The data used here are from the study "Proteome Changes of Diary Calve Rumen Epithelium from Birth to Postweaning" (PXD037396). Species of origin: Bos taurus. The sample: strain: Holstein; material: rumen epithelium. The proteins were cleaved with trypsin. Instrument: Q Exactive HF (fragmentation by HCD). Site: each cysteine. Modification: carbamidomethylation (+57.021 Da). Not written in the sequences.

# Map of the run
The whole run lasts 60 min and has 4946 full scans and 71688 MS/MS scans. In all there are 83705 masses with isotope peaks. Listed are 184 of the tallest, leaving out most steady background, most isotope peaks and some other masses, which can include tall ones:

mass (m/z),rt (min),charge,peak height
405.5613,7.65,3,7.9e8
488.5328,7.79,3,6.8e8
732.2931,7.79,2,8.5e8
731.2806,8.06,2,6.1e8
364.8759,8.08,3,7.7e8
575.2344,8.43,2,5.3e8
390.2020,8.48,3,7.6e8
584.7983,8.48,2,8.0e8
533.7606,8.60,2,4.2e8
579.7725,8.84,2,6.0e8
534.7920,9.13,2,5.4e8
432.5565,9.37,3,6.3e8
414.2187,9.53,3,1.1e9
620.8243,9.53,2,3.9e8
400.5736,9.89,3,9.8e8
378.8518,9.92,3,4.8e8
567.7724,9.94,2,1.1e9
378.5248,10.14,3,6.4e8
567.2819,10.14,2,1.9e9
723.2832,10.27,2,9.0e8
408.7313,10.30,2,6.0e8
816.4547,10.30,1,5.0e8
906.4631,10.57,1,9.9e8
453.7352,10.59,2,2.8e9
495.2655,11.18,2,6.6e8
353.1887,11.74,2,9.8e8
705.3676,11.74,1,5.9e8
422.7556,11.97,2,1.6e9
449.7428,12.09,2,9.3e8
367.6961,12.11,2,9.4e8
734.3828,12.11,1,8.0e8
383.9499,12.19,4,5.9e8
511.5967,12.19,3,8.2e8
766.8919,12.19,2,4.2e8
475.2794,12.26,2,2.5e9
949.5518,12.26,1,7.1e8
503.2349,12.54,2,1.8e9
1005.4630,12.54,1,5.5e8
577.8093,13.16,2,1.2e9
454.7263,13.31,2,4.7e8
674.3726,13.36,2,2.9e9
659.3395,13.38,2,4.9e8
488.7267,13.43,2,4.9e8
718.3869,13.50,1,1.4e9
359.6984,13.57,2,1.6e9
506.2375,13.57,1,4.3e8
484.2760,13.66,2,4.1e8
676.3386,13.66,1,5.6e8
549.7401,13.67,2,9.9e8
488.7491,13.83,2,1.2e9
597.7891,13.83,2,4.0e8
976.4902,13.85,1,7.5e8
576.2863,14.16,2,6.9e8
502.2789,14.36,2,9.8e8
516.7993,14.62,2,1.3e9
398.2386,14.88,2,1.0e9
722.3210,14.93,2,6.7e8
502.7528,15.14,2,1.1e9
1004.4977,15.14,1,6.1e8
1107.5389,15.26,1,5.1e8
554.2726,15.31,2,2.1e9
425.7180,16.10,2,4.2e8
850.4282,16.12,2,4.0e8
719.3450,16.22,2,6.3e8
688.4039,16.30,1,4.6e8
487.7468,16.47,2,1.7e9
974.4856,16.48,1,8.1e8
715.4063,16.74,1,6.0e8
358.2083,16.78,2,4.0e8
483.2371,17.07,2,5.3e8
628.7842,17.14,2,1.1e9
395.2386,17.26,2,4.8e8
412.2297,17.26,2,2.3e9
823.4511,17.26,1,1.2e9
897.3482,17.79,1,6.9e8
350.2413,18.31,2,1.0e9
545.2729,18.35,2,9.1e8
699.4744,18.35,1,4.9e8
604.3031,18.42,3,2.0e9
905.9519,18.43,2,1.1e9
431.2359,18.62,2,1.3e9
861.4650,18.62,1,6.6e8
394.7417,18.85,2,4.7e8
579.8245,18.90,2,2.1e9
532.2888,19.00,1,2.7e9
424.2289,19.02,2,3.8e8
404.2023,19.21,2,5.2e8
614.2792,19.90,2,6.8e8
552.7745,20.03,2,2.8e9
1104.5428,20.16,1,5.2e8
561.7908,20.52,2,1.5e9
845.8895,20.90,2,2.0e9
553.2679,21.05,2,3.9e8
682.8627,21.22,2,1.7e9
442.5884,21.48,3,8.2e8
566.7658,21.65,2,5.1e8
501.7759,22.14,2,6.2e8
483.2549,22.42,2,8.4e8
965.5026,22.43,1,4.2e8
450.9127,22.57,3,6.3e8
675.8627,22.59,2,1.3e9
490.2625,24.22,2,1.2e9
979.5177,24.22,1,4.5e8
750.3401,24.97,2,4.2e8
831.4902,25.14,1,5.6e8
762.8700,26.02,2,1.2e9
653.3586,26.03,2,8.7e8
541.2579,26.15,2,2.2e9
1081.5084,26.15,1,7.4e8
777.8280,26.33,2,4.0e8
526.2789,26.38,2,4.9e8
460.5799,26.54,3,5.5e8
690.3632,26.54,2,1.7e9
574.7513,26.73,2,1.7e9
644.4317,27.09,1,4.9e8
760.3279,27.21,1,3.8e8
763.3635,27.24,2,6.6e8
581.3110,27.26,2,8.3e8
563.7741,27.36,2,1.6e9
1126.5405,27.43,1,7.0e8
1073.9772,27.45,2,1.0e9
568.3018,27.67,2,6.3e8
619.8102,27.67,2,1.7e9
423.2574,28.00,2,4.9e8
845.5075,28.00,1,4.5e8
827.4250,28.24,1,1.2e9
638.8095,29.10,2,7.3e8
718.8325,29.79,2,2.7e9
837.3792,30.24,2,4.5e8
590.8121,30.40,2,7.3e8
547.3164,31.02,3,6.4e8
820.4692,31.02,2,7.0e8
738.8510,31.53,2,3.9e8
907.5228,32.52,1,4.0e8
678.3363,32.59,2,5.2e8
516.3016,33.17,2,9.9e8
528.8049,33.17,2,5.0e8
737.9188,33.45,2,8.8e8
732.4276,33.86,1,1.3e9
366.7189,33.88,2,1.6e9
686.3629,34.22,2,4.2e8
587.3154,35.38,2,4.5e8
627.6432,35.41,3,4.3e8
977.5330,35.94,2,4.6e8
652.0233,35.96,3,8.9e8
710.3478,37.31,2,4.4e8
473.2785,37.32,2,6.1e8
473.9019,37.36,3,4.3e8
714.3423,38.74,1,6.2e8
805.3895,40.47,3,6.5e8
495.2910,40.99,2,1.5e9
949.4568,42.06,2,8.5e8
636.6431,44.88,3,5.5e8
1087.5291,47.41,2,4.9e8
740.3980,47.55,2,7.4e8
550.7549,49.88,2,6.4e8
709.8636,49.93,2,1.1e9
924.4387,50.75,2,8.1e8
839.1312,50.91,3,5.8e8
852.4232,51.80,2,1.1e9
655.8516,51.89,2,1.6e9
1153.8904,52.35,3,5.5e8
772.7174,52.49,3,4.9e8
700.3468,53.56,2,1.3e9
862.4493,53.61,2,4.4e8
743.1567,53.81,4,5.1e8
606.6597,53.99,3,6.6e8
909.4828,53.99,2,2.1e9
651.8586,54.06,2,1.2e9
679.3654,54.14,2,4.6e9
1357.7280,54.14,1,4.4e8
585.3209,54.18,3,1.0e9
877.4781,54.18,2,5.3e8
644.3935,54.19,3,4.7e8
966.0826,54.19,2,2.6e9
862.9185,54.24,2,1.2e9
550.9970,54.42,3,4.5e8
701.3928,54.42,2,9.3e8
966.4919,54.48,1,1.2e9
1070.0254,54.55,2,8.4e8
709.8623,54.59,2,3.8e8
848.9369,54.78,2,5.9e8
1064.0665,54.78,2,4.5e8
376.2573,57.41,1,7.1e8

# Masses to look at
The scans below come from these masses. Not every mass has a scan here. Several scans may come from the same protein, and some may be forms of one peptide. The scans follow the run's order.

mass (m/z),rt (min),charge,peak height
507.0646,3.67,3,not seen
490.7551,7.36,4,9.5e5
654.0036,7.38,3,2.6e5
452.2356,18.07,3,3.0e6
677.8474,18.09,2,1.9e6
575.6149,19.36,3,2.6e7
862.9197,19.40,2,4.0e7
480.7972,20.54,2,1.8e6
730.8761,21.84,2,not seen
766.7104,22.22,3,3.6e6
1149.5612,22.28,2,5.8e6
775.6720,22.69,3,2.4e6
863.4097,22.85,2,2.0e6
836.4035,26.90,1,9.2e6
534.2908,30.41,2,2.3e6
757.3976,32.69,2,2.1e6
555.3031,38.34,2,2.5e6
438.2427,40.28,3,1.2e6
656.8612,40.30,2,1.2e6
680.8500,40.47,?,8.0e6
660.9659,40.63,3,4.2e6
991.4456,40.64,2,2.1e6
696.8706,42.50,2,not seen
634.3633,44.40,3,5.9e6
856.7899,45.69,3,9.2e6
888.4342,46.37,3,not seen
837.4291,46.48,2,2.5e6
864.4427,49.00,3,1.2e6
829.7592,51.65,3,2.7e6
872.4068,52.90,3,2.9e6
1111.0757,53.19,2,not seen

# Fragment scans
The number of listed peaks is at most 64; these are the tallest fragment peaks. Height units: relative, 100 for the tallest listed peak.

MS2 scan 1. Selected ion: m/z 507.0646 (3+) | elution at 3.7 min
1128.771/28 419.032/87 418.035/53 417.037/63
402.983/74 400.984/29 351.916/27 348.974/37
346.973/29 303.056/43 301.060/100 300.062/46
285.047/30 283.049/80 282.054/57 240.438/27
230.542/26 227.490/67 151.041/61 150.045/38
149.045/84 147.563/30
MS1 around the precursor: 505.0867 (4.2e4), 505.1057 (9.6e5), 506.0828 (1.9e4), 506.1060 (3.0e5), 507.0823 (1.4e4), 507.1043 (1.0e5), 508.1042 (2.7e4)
Ion assignments: none made
Top hit: not identified

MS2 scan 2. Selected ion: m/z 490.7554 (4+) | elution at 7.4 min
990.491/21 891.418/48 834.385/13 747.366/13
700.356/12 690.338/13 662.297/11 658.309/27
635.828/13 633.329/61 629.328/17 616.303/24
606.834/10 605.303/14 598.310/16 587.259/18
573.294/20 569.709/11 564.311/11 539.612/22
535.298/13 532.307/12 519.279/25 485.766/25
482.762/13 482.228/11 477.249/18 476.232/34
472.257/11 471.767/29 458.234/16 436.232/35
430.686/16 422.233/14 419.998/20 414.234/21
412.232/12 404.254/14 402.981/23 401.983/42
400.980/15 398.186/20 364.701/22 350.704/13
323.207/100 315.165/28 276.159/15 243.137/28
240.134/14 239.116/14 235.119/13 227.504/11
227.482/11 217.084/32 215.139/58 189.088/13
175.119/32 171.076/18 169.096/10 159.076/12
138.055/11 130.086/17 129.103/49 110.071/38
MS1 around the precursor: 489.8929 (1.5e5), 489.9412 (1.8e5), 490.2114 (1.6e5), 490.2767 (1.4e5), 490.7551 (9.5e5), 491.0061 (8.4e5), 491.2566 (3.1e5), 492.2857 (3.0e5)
Ion assignments: 276.159: y2, 404.254: y3, 519.279: y4, 633.329: y5, 690.338: y6, 747.366: y7, 834.385: y8, 891.418: y9, 990.491: y10, 539.612: y15^3, 573.294: y16^3, 616.303: y17^3, 243.137: b2, 436.232: b7^2, 485.766: b8^2, 535.298: b9^2, 635.828: b12^2, 605.303: b17^3, 129.103: y1-H2O, 130.086: y1-NH3, 477.249: b8-NH3^2, 598.310: b11-H2O^2, 215.139: a2, 235.119: internal PH, 239.116: internal TH, 110.071: immonium H
Top hit: LETHRPHVVGSGGNDKEK
ID confidence: 0.99
Other candidates: n/a
From: Serine/threonine-protein kinase MARK2 (MARK2, A0AAA9T8T9)

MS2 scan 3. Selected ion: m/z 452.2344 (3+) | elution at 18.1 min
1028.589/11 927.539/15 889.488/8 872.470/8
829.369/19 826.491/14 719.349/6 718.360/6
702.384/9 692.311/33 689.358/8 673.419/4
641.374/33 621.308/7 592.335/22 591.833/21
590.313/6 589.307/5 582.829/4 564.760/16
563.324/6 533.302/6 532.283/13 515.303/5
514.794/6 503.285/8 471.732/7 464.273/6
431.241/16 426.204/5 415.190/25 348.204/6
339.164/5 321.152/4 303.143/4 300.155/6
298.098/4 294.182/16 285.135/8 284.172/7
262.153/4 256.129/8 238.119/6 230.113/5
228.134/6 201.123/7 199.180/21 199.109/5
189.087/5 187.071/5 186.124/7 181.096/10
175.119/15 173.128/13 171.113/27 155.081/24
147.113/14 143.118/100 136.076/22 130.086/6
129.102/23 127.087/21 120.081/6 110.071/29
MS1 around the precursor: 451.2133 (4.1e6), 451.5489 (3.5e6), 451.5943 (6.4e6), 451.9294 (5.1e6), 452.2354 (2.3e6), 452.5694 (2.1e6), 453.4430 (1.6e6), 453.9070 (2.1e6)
Ion assignments: 175.119: y1, 532.283: y5, 692.311: y6, 829.369: y7, 415.190: y7^2, 471.732: y8^2, 564.760: y10^2, 621.308: y11^2, 199.180: a2, 300.155: internal LGE, 110.071: immonium H
Top hit: LLGEIHCGSNVR
ID confidence: 0.99
Other candidates: n/a
From: protein-arginine deiminase (PADI1, A0AAA9S4I8)
Further peaks fit a co-eluting peptide: GIGPTTGKPLHFK (3+, m/z 451.59): 147.113: y1, 171.113: b2, 228.134: b3, 294.182: y2, 431.241: y3, 641.374: y5, 826.491: y7, 927.539: y8, 1028.589: y9

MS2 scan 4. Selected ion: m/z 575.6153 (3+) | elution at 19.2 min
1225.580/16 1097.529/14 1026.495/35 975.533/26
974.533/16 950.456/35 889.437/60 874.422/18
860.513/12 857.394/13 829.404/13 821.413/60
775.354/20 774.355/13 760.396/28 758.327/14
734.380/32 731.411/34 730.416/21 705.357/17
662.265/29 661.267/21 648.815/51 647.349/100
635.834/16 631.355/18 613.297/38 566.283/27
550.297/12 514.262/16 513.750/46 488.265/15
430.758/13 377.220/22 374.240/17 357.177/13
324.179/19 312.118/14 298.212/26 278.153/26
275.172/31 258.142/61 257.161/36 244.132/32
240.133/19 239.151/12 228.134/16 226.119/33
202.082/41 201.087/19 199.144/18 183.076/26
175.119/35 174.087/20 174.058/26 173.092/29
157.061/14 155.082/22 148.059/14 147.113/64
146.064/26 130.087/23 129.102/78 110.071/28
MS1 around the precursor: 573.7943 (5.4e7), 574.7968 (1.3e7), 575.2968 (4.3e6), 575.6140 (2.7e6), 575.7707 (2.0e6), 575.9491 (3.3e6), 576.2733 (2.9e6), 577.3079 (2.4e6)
Ion assignments: 175.119: y1, 631.355: y5, 760.396: y6, 889.437: y7, 1026.495: y8, 513.750: y8^2, 1097.529: y9, 1225.580: y11, 613.297: y11^2, 648.815: y12^2, 705.357: y13^2, 202.082: b2, 174.087: a2, 110.071: immonium H
Top hit: NSNLAGAAHEELQQSR
ID confidence: 0.99
Other candidates: n/a
From: Prelamin-A/C (LMNA, A0AAA9SIS5)

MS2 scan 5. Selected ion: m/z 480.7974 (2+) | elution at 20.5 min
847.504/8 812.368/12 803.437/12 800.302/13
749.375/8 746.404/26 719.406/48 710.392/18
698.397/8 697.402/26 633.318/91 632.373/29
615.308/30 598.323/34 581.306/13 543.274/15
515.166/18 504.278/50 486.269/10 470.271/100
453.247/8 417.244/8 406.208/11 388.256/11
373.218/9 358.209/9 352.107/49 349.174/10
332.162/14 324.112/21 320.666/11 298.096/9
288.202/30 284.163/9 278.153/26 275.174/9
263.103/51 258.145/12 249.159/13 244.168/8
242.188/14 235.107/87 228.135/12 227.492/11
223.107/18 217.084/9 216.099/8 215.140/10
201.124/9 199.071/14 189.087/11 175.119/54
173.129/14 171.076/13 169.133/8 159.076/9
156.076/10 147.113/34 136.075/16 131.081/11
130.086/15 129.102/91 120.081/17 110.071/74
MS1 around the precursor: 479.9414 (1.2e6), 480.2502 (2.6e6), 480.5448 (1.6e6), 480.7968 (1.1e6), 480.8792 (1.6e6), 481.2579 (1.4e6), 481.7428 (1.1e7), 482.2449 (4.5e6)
Ion assignments: 147.113: y1, 275.174: y2, 388.256: y3, 632.373: y5, 719.406: y6, 847.504: y7, 242.188: b2, 129.102: y1-H2O, 130.086: y1-NH3, 258.145: y2-NH3, 120.081: immonium F
Top hit: LKSPFLQK
ID confidence: 0.90
Other candidates: n/a
From: Drebrin-like protein (DBNL, A6H7G2)

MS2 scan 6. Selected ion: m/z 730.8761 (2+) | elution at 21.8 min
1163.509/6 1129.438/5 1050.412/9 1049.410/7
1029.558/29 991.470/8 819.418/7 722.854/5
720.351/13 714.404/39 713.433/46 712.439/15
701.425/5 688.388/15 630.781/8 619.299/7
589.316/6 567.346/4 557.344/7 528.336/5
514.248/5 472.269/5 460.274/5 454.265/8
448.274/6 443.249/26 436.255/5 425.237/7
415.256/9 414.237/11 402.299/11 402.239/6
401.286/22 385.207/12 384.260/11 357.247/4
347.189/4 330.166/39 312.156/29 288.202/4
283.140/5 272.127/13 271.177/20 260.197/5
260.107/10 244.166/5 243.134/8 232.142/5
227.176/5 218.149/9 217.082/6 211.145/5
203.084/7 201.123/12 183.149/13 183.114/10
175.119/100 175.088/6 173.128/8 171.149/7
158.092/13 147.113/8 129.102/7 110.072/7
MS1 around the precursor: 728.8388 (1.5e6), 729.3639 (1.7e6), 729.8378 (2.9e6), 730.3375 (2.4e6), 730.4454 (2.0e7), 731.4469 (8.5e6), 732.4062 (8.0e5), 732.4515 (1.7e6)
Ion assignments: 147.113: y1, 619.299: y6, 720.351: y7, 819.418: y8, 1029.558: y10, 203.084: b2, 260.107: b3, 129.102: y1-H2O, 175.088: a2
Top hit: MAGATPLVTAGSQEK
ID confidence: 0.90
Other candidates: n/a
From: Tumor protein p53 inducible protein 3 (TP53I3, Q0VC75)

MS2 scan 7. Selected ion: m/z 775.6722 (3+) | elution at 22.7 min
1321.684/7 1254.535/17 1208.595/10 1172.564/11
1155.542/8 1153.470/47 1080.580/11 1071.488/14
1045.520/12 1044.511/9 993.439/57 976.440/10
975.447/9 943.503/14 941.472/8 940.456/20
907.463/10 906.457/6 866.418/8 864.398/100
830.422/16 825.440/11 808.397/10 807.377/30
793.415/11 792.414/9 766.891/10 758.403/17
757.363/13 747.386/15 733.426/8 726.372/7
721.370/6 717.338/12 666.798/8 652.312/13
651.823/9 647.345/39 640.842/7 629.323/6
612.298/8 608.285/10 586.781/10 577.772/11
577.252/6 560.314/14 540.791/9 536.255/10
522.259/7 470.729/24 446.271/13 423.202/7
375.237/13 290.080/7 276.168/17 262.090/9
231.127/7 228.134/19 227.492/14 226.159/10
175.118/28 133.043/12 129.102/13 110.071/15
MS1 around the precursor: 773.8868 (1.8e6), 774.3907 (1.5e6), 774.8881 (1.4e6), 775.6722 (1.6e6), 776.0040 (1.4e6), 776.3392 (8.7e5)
Ion assignments: 175.118: y1, 276.168: y2, 375.237: y3, 446.271: y4, 560.314: y5, 647.345: y6, 807.377: y7, 864.398: y8, 993.439: y9, 1153.470: y10, 1254.535: y11, 226.159: b2, 825.440: b7, 940.456: b8, 470.729: b8^2, 1071.488: b9, 536.255: b9^2, 1172.564: b10, 586.781: b10^2, 666.798: b11^2, 975.447: y9-H2O, 808.397: b7-NH3, 577.772: b10-H2O^2, 290.080: internal CE, 110.071: immonium H, 133.043: immonium C(cam)
Top hit: PKHEFSVDMTCEGCSNAVTR
ID confidence: 0.98
Other candidates: n/a
From: Copper transport protein ATOX1 (ATOX1, Q3T0E0)

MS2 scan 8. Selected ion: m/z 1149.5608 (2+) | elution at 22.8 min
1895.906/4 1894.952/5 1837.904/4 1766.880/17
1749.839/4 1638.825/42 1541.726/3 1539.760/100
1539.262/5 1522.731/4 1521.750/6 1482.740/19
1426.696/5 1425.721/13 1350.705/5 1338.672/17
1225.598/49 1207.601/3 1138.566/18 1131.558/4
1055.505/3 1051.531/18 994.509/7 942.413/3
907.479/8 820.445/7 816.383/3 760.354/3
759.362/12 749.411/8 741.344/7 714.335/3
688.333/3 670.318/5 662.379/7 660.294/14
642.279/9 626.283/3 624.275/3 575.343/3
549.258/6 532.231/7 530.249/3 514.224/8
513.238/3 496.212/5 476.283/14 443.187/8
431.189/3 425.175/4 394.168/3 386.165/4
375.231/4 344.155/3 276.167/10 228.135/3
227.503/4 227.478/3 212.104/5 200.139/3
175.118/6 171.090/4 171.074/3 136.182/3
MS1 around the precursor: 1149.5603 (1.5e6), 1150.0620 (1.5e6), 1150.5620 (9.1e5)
Ion assignments: 175.118: y1, 276.167: y2, 375.231: y3, 476.283: y4, 575.343: y5, 662.379: y6, 749.411: y7, 820.445: y8, 907.479: y9, 994.509: y10, 1051.531: y11, 1138.566: y12, 1225.598: y13, 1338.672: y14, 1425.721: y15, 1482.740: y16, 1539.760: y17, 1638.825: y18, 1766.880: y19, 1837.904: y20, 1894.952: y21, 532.231: b7, 660.294: b8, 759.362: b9, 816.383: b10, 1207.601: y13-H2O, 1521.750: y17-H2O, 1522.731: y17-NH3, 1749.839: y19-NH3, 212.104: b3-H2O, 386.165: b5-H2O, 443.187: b6-H2O, 514.224: b7-H2O, 642.279: b8-H2O, 741.344: b9-H2O, 942.413: b12-H2O, 1055.505: b13-H2O, 200.139: internal QV-CO, 228.135: internal QV, 344.155: internal SGAQ
Top hit: ASASSGAQVGGSISSGSSASSVTVTR
ID confidence: 0.99
Other candidates: n/a
From: Prelamin-A/C (LMNA, A0AAA9SIS5)

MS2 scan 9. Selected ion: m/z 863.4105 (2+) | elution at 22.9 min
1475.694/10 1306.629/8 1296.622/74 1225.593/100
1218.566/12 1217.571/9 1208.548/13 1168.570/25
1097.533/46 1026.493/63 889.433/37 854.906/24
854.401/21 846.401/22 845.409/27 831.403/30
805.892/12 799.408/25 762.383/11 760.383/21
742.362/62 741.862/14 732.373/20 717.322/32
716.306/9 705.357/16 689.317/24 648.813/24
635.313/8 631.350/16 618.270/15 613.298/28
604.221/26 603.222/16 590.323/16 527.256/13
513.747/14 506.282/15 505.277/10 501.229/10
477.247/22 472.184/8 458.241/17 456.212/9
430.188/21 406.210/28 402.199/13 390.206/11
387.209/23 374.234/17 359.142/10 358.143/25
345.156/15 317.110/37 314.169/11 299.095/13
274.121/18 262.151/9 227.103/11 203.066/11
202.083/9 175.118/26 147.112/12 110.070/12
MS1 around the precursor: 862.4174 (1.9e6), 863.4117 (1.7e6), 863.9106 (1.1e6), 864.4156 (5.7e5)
Against scan 4, the neutral mass is about 0.98 Da heavier. The peaks in common include scan 4's y7, y8, y8^2, y9, y11, y11^2, y12^2 and y13^2. Moved by the same mass: that scan's b2 to 203.066.
Ion assignments: 175.118: y1, 262.151: y2, 390.206: y3, 631.350: y5, 760.383: y6, 889.433: y7, 1026.493: y8, 513.747: y8^2, 1097.533: y9, 1168.570: y10, 1225.593: y11, 613.298: y11^2, 1296.622: y12, 648.813: y12^2, 705.357: y13^2, 762.383: y14^2, 805.892: y15^2, 203.066: b2, 317.110: b3, 430.188: b4, 501.229: b5, 1208.548: b12, 299.095: b3-H2O, 402.199: a4, 854.401: prec-H2O^2, 854.906: prec-NH3^2, 202.083: internal SN, 110.070: immonium H
Top hit: N[Deamidated]SNLAGAAHEELQQSR
ID confidence: 0.98
Other candidates: n/a
From: Prelamin-A/C (LMNA, A0AAA9SIS5)

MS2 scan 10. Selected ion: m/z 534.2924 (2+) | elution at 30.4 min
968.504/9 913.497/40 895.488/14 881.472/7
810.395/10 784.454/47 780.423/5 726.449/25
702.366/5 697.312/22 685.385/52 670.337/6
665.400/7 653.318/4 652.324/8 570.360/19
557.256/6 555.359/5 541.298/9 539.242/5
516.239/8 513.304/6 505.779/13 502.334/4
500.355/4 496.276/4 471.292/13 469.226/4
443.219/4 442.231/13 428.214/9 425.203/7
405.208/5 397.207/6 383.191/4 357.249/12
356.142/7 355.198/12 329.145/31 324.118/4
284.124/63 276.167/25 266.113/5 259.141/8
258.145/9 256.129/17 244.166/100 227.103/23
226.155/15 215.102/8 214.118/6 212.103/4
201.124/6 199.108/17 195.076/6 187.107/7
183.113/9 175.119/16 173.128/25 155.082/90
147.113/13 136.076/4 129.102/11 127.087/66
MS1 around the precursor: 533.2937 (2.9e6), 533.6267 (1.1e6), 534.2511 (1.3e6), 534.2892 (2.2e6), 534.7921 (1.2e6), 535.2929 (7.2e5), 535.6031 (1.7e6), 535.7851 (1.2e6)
Ion assignments: 175.119: y1, 276.167: y2, 502.334: y4, 665.400: y5, 780.423: y6, 881.472: y7, 968.504: y8, 187.107: b2, 259.141: y2-NH3, 136.076: immonium Y
Top hit: VSTDYLLTR
ID confidence: 0.90
Other candidates: n/a
From: Mab-21 like 4 (MAB21L4, F1MZV6)

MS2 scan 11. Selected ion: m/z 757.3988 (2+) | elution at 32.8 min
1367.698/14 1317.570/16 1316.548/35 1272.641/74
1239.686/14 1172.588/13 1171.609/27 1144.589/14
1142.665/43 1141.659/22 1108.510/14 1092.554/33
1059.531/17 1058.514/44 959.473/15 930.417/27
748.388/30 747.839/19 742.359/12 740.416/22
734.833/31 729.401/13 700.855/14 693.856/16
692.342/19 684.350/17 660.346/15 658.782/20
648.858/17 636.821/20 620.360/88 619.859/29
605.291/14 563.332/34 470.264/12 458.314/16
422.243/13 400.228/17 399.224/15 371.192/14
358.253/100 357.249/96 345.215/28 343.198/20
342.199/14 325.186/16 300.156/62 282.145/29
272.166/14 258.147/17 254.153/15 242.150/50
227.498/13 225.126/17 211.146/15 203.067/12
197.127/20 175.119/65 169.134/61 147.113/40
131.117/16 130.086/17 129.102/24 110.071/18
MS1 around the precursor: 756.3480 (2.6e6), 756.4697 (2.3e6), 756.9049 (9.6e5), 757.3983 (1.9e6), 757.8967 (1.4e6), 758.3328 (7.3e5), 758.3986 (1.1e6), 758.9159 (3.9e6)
Ion assignments: 147.113: y1, 422.243: y3, 930.417: y7, 1058.514: y8, 1171.609: y9, 1272.641: y10, 636.821: y10^2, 700.855: y11^2, 242.150: b2, 343.198: b3, 1092.554: b9, 684.350: b11^2, 129.102: y1-H2O, 130.086: y1-NH3, 258.147: y2-NH3, 692.342: y11-NH3^2, 225.126: b2-NH3, 325.186: b3-H2O, 748.388: prec-H2O^2
Top hit: LQTLKEELDFQK with a sodium ion in place of a proton (+21.982 Da) (unlocalised)
ID confidence: 0.90
Other candidates: n/a
From: Prelamin-A/C (LMNA, A0AAA9SIS5)

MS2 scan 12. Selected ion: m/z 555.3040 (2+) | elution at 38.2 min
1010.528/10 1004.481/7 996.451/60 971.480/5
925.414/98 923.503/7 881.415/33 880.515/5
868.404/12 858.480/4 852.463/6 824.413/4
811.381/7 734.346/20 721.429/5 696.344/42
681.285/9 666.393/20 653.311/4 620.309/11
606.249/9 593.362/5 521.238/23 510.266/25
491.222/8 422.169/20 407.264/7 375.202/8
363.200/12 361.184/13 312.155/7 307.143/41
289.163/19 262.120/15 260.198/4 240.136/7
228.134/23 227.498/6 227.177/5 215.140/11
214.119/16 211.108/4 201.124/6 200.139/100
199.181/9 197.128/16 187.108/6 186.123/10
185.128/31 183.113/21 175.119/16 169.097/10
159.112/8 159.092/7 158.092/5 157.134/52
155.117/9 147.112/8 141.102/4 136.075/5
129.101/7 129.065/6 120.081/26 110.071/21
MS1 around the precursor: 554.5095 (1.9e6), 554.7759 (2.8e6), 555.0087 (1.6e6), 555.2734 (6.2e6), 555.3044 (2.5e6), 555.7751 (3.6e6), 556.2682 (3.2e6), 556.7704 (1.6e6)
Ion assignments: 147.112: y1, 260.198: y2, 407.264: y3, 593.362: y5, 721.429: y6, 852.463: y7, 923.503: y8, 1010.528: y9, 187.108: b2, 129.101: y1-H2O, 169.097: b2-H2O, 240.136: b3-H2O, 159.112: a2, 120.081: immonium F
Top hit: VSAMQSVFLK
ID confidence: 0.90
Other candidates: n/a
From: Mab-21 like 4 (MAB21L4, F1MZV6)
Further peaks fit a co-eluting peptide: LAGGDWFTSR (2+, m/z 555.27): 175.119: y1, 185.128: b2, 363.200: y3, 510.266: y4, 696.344: y5, 925.414: y8, 996.451: y9

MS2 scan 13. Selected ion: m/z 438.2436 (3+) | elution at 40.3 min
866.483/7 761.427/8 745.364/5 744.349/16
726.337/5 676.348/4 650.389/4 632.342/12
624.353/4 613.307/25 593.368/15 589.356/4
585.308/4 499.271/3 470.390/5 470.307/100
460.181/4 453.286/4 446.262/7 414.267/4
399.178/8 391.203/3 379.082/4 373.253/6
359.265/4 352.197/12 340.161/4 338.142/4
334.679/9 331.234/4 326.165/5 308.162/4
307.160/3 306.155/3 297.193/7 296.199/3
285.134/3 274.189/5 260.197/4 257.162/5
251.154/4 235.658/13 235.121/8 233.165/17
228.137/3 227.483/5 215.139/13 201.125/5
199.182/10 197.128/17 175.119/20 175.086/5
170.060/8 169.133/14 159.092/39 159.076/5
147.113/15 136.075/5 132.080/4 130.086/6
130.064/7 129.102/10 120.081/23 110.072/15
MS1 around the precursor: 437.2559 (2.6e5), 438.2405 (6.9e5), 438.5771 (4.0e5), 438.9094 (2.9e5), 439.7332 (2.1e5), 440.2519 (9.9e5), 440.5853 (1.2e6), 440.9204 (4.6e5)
Ion assignments: 175.119: y1, 274.189: y2, 373.253: y3, 470.307: y4, 235.658: y4^2, 215.139: b2, 352.197: b3, 499.271: b4, 613.307: b5, 307.160: b5^2, 744.349: b6, 257.162: y2-NH3, 453.286: y4-NH3, 197.128: b2-H2O, 726.337: b6-H2O, 285.134: internal HF, 399.178: internal HFN, 110.072: immonium H, 120.081: immonium F
Top hit: TLHFNMVPVVR
ID confidence: 0.99
Other candidates: n/a
From: Mab-21 like 4 (MAB21L4, F1MZV6)

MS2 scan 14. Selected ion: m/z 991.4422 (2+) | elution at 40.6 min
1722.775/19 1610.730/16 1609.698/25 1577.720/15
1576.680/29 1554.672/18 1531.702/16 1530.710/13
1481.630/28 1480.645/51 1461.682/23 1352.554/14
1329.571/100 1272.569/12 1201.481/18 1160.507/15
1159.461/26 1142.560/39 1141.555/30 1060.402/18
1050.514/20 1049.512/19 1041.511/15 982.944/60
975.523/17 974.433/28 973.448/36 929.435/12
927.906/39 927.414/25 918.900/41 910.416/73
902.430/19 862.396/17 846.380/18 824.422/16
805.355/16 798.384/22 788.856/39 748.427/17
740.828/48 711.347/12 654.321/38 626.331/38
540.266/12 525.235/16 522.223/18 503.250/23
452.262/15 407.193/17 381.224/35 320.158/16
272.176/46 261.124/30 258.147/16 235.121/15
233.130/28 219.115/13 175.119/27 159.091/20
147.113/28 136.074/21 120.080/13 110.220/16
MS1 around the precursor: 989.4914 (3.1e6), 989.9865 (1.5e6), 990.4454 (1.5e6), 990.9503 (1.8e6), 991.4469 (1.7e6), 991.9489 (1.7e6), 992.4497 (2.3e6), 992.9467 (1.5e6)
Ion assignments: 147.113: y1, 381.224: y3, 452.262: y4, 902.430: y8, 1049.512: y9, 272.176: a2, 120.080: immonium F, 136.074: immonium Y, 159.091: immonium W, 1050.514: y9 iso1
Top hit: WIQDEMEFGYTEAPHK picked at isotope +1
ID confidence: 0.60
Other candidates: n/a
From: protein-arginine deiminase (PADI1, A0AAA9S4I8), if the peptide is right

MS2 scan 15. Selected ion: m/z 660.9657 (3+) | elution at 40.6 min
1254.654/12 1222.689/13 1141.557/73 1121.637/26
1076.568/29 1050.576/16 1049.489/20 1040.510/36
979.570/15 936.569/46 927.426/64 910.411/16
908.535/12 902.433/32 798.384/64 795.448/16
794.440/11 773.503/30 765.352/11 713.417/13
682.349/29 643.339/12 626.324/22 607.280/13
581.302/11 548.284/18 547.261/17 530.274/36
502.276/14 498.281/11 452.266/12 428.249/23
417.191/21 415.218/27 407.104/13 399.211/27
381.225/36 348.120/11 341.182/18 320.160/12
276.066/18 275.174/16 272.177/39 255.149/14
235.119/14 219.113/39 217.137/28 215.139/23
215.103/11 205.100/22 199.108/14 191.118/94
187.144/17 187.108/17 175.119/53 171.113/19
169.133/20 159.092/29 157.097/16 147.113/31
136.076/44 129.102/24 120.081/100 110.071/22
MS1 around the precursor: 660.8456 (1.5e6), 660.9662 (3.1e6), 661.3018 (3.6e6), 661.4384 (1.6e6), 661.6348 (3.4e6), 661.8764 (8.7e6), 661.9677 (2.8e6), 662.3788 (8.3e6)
Ion assignments: 147.113: y1, 381.225: y3, 191.118: y3^2, 452.266: y4, 581.302: y5, 682.349: y6, 902.433: y8, 1049.489: y9, 129.102: y1-H2O, 272.177: a2, 110.071: immonium H, 120.081: immonium F, 136.076: immonium Y, 159.092: immonium W
Top hit: WIQDEMEFGYTEAPHK
ID confidence: 0.90
Other candidates: n/a
From: protein-arginine deiminase (PADI1, A0AAA9S4I8)
Further peaks fit a co-eluting peptide: AFTMDCITLEGDQVSHR (3+, m/z 660.64): 175.119: y1, 219.113: b2, 320.160: b3, 399.211: y3, 498.281: y4, 798.384: y7, 927.426: y8, 1040.510: y9, 1141.557: y10

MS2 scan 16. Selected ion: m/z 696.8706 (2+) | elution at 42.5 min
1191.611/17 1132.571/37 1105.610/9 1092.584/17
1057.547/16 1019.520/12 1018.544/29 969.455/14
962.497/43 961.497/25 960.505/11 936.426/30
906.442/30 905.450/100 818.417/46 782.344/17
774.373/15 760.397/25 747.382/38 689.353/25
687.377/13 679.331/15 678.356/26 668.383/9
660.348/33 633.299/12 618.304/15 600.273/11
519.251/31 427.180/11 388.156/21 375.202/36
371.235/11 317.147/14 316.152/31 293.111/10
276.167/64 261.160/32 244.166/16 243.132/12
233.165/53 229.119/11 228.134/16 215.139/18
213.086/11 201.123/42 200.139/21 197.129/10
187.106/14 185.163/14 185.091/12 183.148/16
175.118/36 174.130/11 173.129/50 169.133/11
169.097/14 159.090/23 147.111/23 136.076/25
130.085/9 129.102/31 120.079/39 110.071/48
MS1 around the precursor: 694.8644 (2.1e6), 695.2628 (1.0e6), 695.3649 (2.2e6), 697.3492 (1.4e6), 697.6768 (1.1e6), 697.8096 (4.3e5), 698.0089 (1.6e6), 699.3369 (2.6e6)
Ion assignments: 175.118: y1, 660.348: y6, 747.382: y7, 818.417: y8, 905.450: y9, 1018.544: y10, 1132.571: y11, 261.160: b2, 375.202: b3, 233.165: a2, 120.079: immonium F
Top hit: FLNLSASPSMAVR
ID confidence: 0.99
Other candidates: n/a
From: MMS19 nucleotide excision repair protein homolog (MMS19, E1BP36)
Further peaks fit a co-eluting peptide: IETDHWPGPPSLAAVGADTR (3+, m/z 697.35): 243.132: b2, 276.167: y2, 519.251: y5, 689.353: y7, 760.397: y8, 782.344: b6, 936.426: b8, 960.505: y10

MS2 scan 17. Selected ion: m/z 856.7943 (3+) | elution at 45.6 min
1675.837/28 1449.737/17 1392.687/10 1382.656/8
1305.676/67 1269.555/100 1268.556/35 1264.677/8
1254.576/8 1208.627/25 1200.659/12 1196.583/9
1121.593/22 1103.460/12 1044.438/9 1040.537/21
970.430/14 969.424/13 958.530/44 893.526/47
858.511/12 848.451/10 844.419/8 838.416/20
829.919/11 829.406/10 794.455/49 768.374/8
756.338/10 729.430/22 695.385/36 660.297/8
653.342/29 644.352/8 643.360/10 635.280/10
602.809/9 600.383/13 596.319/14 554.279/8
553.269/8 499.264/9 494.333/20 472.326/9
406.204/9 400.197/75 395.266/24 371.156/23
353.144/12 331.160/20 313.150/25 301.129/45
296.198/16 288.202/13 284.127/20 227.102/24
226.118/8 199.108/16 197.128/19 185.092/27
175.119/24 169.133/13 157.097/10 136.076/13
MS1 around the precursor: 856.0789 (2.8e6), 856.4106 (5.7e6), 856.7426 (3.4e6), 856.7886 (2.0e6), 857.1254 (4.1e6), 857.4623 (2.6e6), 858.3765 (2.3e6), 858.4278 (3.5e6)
Ion assignments: 175.119: y1, 288.202: y2, 472.326: y4, 600.383: y5, 729.430: y6, 958.530: y8, 1121.593: y9, 1208.627: y10, 1305.676: y11, 653.342: y11^2, 1449.737: y13, 1675.837: y15, 838.416: y15^2, 301.129: b2, 400.197: b3, 596.319: b5, 695.385: b6, 794.455: b7, 893.526: b8, 829.406: y15-H2O^2, 157.097: internal SP-CO, 169.133: internal VP-CO, 185.092: internal SP, 197.128: internal VP, 199.108: internal PE-CO, 227.102: internal PE, 296.198: internal VPV, 371.156: internal PEGS, 395.266: internal VPVV, 494.333: internal PVVVV, 136.076: immonium Y
Top hit: YHVPVVVVPEGSPSYTQEQAILR
ID confidence: 0.90
Other candidates: n/a
From: Dolichyl-diphosphooligosaccharide--protein glycosyltransferase subunit 2 (RPN2, Q3SZI6)

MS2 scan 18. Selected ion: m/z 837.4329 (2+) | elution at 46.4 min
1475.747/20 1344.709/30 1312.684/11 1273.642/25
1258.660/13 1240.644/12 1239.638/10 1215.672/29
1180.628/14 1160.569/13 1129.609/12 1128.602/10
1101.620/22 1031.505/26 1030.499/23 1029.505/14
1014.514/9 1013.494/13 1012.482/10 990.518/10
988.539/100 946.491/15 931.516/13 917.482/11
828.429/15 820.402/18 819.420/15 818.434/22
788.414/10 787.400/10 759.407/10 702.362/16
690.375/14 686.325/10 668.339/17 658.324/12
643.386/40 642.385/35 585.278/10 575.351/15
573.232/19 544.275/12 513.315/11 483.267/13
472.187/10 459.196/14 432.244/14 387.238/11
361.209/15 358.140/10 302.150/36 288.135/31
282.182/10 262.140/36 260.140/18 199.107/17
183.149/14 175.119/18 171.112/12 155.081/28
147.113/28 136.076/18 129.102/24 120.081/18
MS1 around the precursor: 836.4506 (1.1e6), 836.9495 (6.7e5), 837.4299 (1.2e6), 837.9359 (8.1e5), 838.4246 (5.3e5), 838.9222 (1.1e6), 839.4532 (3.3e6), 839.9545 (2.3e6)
Ion assignments: 175.119: y1, 575.351: y5, 690.375: y6, 818.434: y7, 931.516: y8, 988.539: y9, 1101.620: y10, 1215.672: y11, 1344.709: y12, 1475.747: y13, 199.107: b2, 459.196: b4, 573.232: b5, 686.325: b6, 171.112: a2, 302.150: a3, 658.324: a6, 828.429: prec-H2O^2, 358.140: internal PME, 472.187: internal PMEN
Top hit: TPMENIGLQDSLLSR
ID confidence: 0.99
Other candidates: n/a
From: DNA replication licensing factor MCM3 (MCM3, A4FUD9)

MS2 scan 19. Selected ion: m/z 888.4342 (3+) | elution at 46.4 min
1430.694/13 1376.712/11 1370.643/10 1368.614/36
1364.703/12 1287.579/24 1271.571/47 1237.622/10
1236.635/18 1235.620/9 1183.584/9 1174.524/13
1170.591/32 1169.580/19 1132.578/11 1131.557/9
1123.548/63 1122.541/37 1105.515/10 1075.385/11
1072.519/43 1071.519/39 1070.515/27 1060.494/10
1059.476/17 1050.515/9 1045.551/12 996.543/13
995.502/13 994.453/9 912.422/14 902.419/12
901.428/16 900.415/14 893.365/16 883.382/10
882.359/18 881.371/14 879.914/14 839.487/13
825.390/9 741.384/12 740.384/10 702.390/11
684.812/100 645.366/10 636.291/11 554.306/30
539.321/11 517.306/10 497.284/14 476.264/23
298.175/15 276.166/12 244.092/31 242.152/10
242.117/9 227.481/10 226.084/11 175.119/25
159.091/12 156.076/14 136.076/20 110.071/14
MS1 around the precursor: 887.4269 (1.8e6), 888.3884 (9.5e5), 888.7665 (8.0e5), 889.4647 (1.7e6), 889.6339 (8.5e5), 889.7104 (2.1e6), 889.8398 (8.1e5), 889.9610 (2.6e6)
Ion assignments: 175.119: y1, 517.306: y5, 645.366: y6, 1045.551: y10, 1132.578: y11, 1376.712: y13, 1287.579: b11
Top hit: LTESVNRDNEEPFSSAEIQAALSR
ID confidence: 0.90
Other candidates: n/a
From: DNA replication licensing factor MCM3 (MCM3, A4FUD9)
Further peaks fit a co-eluting peptide: ENYPPDFSYADFGPR (2+, m/z 887.89): 244.092: b2, 825.390: y7, 912.422: y8, 1271.571: y11, 1368.614: y12

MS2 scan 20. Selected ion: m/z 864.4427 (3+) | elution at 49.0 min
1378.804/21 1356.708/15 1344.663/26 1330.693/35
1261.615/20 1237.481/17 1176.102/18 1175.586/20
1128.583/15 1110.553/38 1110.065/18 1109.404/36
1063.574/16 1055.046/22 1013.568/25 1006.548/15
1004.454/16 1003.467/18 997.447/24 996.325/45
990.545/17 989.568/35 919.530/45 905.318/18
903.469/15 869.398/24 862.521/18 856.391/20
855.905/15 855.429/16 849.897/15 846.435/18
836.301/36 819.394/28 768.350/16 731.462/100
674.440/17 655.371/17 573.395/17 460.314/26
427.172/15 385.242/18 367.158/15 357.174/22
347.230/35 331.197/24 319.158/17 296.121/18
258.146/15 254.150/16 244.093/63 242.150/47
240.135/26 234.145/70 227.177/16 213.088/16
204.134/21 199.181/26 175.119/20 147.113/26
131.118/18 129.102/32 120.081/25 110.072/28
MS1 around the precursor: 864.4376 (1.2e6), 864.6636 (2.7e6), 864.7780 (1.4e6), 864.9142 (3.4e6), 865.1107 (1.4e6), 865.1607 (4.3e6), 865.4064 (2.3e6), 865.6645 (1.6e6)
Ion assignments: 147.113: y1, 204.134: y2, 319.158: y3, 989.568: y9, 1330.693: y12, 1175.586: y20^2, 242.150: b2, 357.174: b3, 1261.615: b10, 129.102: y1-H2O, 258.146: y5-H2O^2, 1128.583: b19-NH3^2, 110.072: immonium H, 120.081: immonium F
Top hit: LQDQDWKPLHPEDPVFLTLDGK
ID confidence: 0.90
Other candidates: n/a
From: Aspartoacylase (ASPA, P46446)
Further peaks fit a co-eluting peptide: KESESCDCLQGFQLTHSLGGGTGSGMGTLLISK (4+, m/z 864.67): 234.145: y2, 347.230: y3, 460.314: y4, 573.395: y5, 674.440: y6, 731.462: y7, 919.530: y9, 1063.574: y11, 1237.481: b10

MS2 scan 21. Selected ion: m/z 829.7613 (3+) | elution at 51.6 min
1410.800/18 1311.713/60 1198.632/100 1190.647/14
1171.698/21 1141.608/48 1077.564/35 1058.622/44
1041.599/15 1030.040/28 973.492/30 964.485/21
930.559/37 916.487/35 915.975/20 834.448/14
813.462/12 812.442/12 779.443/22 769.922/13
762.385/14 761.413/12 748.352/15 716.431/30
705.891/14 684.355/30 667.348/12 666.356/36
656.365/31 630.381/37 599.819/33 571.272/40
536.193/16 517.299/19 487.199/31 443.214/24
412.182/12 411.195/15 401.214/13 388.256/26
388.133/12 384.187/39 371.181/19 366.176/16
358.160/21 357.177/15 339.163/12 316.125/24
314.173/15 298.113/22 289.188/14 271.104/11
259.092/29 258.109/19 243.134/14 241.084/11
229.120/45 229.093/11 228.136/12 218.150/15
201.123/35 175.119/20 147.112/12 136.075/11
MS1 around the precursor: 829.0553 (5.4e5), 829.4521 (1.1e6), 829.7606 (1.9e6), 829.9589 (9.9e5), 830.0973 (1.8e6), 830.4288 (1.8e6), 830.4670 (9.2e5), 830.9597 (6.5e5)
Ion assignments: 175.119: y1, 666.356: y6, 779.443: y7, 916.487: y8, 1141.608: y10, 1198.632: y11, 599.819: y11^2, 1311.713: y12, 656.365: y12^2, 1410.800: y13, 705.891: y13^2, 769.922: y14^2, 834.448: y15^2, 915.975: y16^2, 973.492: y17^2, 1030.040: y18^2, 229.093: b3, 316.125: b4, 761.413: y14-NH3^2, 964.485: y17-H2O^2, 1077.564: y19-H2O^2, 298.113: b4-H2O, 411.195: b5-H2O, 412.182: b5-NH3, 201.123: internal SL, 228.136: internal QV, 258.109: internal EQ, 357.177: internal EQV, 136.075: immonium Y
Top hit: GGNSLLDYEQVLGPQHLSYAVAR
ID confidence: 0.99
Other candidates: n/a
From: protein-arginine deiminase (PADI1, A0AAA9S4I8)
Further peaks fit a co-eluting peptide: VEEEIQTLSQVLAAK (2+, m/z 829.46): 147.112: y1, 218.150: y2, 229.120: b2, 289.188: y3, 358.160: b3, 487.199: b4, 716.431: y7, 930.559: y9, 1058.622: y10, 1171.698: y11

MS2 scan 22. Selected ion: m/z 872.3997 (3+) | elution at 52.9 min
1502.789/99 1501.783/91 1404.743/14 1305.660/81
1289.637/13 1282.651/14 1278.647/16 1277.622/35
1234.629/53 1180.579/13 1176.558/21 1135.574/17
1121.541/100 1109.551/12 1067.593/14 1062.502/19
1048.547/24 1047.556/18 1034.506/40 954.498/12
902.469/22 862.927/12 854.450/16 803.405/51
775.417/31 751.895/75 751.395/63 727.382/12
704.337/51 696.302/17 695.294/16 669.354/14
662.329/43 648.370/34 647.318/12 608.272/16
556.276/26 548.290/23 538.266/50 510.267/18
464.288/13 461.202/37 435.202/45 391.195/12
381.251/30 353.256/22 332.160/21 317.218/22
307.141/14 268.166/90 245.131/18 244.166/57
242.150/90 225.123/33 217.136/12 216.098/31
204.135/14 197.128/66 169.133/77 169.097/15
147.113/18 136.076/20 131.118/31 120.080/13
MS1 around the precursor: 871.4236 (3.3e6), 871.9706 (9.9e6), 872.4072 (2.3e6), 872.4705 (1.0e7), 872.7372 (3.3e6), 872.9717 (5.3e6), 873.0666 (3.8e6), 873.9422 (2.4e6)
Ion assignments: none made
Top hit: none found

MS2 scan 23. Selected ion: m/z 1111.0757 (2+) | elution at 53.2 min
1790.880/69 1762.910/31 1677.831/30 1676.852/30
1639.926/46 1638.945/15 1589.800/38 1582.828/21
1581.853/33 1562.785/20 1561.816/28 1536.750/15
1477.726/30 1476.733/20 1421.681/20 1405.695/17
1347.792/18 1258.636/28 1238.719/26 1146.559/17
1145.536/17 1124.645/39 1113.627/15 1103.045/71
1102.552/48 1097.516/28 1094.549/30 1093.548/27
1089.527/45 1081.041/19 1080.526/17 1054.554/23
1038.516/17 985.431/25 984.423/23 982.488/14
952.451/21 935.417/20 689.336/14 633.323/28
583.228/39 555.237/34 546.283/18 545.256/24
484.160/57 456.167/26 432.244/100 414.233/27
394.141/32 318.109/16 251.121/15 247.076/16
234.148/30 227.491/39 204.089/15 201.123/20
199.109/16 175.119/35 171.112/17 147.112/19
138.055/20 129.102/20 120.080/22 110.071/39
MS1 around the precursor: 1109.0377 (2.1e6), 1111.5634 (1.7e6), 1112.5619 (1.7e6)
Ion assignments: 147.112: y1, 1124.645: y9, 1638.945: y14, 484.160: b4, 583.228: b5, 984.423: b9, 1097.516: b10, 1790.880: b16, 129.102: y1-H2O, 456.167: a4, 555.237: a5, 1762.910: a16, 1102.552: prec-NH3^2, 414.233: internal SNVL, 110.071: immonium H, 120.080: immonium F, 985.431: b9 iso1, 1103.045: prec-NH3^2 iso1
Top hit: ACDHVTSNVLPLLLEQFHK
ID confidence: 0.90
Other candidates: n/a
From: MMS19 nucleotide excision repair protein homolog (MMS19, E1BP36)

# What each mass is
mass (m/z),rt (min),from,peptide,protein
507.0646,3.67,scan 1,no label,-
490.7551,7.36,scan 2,LETHRPHVVGSGGNDKEK,MARK2
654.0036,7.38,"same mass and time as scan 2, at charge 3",LETHRPHVVGSGGNDKEK,MARK2
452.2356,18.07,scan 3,LLGEIHCGSNVR,PADI1
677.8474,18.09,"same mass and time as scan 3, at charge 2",LLGEIHCGSNVR,PADI1
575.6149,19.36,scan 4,NSNLAGAAHEELQQSR,LMNA
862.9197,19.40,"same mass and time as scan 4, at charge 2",NSNLAGAAHEELQQSR,LMNA
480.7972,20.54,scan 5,LKSPFLQK,DBNL
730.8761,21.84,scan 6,MAGATPLVTAGSQEK,TP53I3
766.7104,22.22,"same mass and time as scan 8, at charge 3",ASASSGAQVGGSISSGSSASSVTVTR,LMNA
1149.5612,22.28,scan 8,ASASSGAQVGGSISSGSSASSVTVTR,LMNA
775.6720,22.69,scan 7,PKHEFSVDMTCEGCSNAVTR,ATOX1
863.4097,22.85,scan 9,N[Deamidated]SNLAGAAHEELQQSR,LMNA
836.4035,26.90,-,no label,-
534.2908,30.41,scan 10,VSTDYLLTR,MAB21L4
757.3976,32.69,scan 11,LQTLKEELDFQK + a sodium ion in place of a proton (+21.982 Da) (site open),LMNA
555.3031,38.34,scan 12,VSAMQSVFLK,MAB21L4
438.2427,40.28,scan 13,TLHFNMVPVVR,MAB21L4
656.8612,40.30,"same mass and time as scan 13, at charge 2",TLHFNMVPVVR,MAB21L4
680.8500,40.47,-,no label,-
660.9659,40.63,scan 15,WIQDEMEFGYTEAPHK,PADI1
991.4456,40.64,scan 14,WIQDEMEFGYTEAPHK picked at isotope +1 (uncertain),"PADI1, if the peptide is right"
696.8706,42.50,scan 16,FLNLSASPSMAVR,MMS19
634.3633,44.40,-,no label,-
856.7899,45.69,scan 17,YHVPVVVVPEGSPSYTQEQAILR,RPN2
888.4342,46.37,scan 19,LTESVNRDNEEPFSSAEIQAALSR,MCM3
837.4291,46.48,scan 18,TPMENIGLQDSLLSR,MCM3
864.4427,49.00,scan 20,LQDQDWKPLHPEDPVFLTLDGK,ASPA
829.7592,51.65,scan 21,GGNSLLDYEQVLGPQHLSYAVAR,PADI1
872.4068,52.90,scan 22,no label,-
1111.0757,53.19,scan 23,ACDHVTSNVLPLLLEQFHK,MMS19

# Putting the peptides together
- Scans 3, 15 and 21: 3 peptides of protein-arginine deiminase (PADI1, A0AAA9S4I8). These scans cover residues 261-283, 392-407 and 682-693 of its 706 residues. Scan 14 may belong here too.
- Scans 4, 8, 9 and 11: 3 peptides of Prelamin-A/C (LMNA, A0AAA9SIS5). These scans cover residues 197-208, 281-296 and 599-624 of its 716 residues.
- Scans 10, 12 and 13: 3 peptides of Mab-21 like 4 (MAB21L4, F1MZV6). These scans cover residues 191-201, 243-251 and 424-433 of its 442 residues.
- Scans 16 and 23: 2 peptides of MMS19 nucleotide excision repair protein homolog (MMS19, E1BP36). These scans cover residues 385-403 and 959-971 of its 1030 residues.
- Scans 18 and 19: 2 peptides of DNA replication licensing factor MCM3 (MCM3, A4FUD9). These scans cover residues 464-478 and 768-791 of its 808 residues.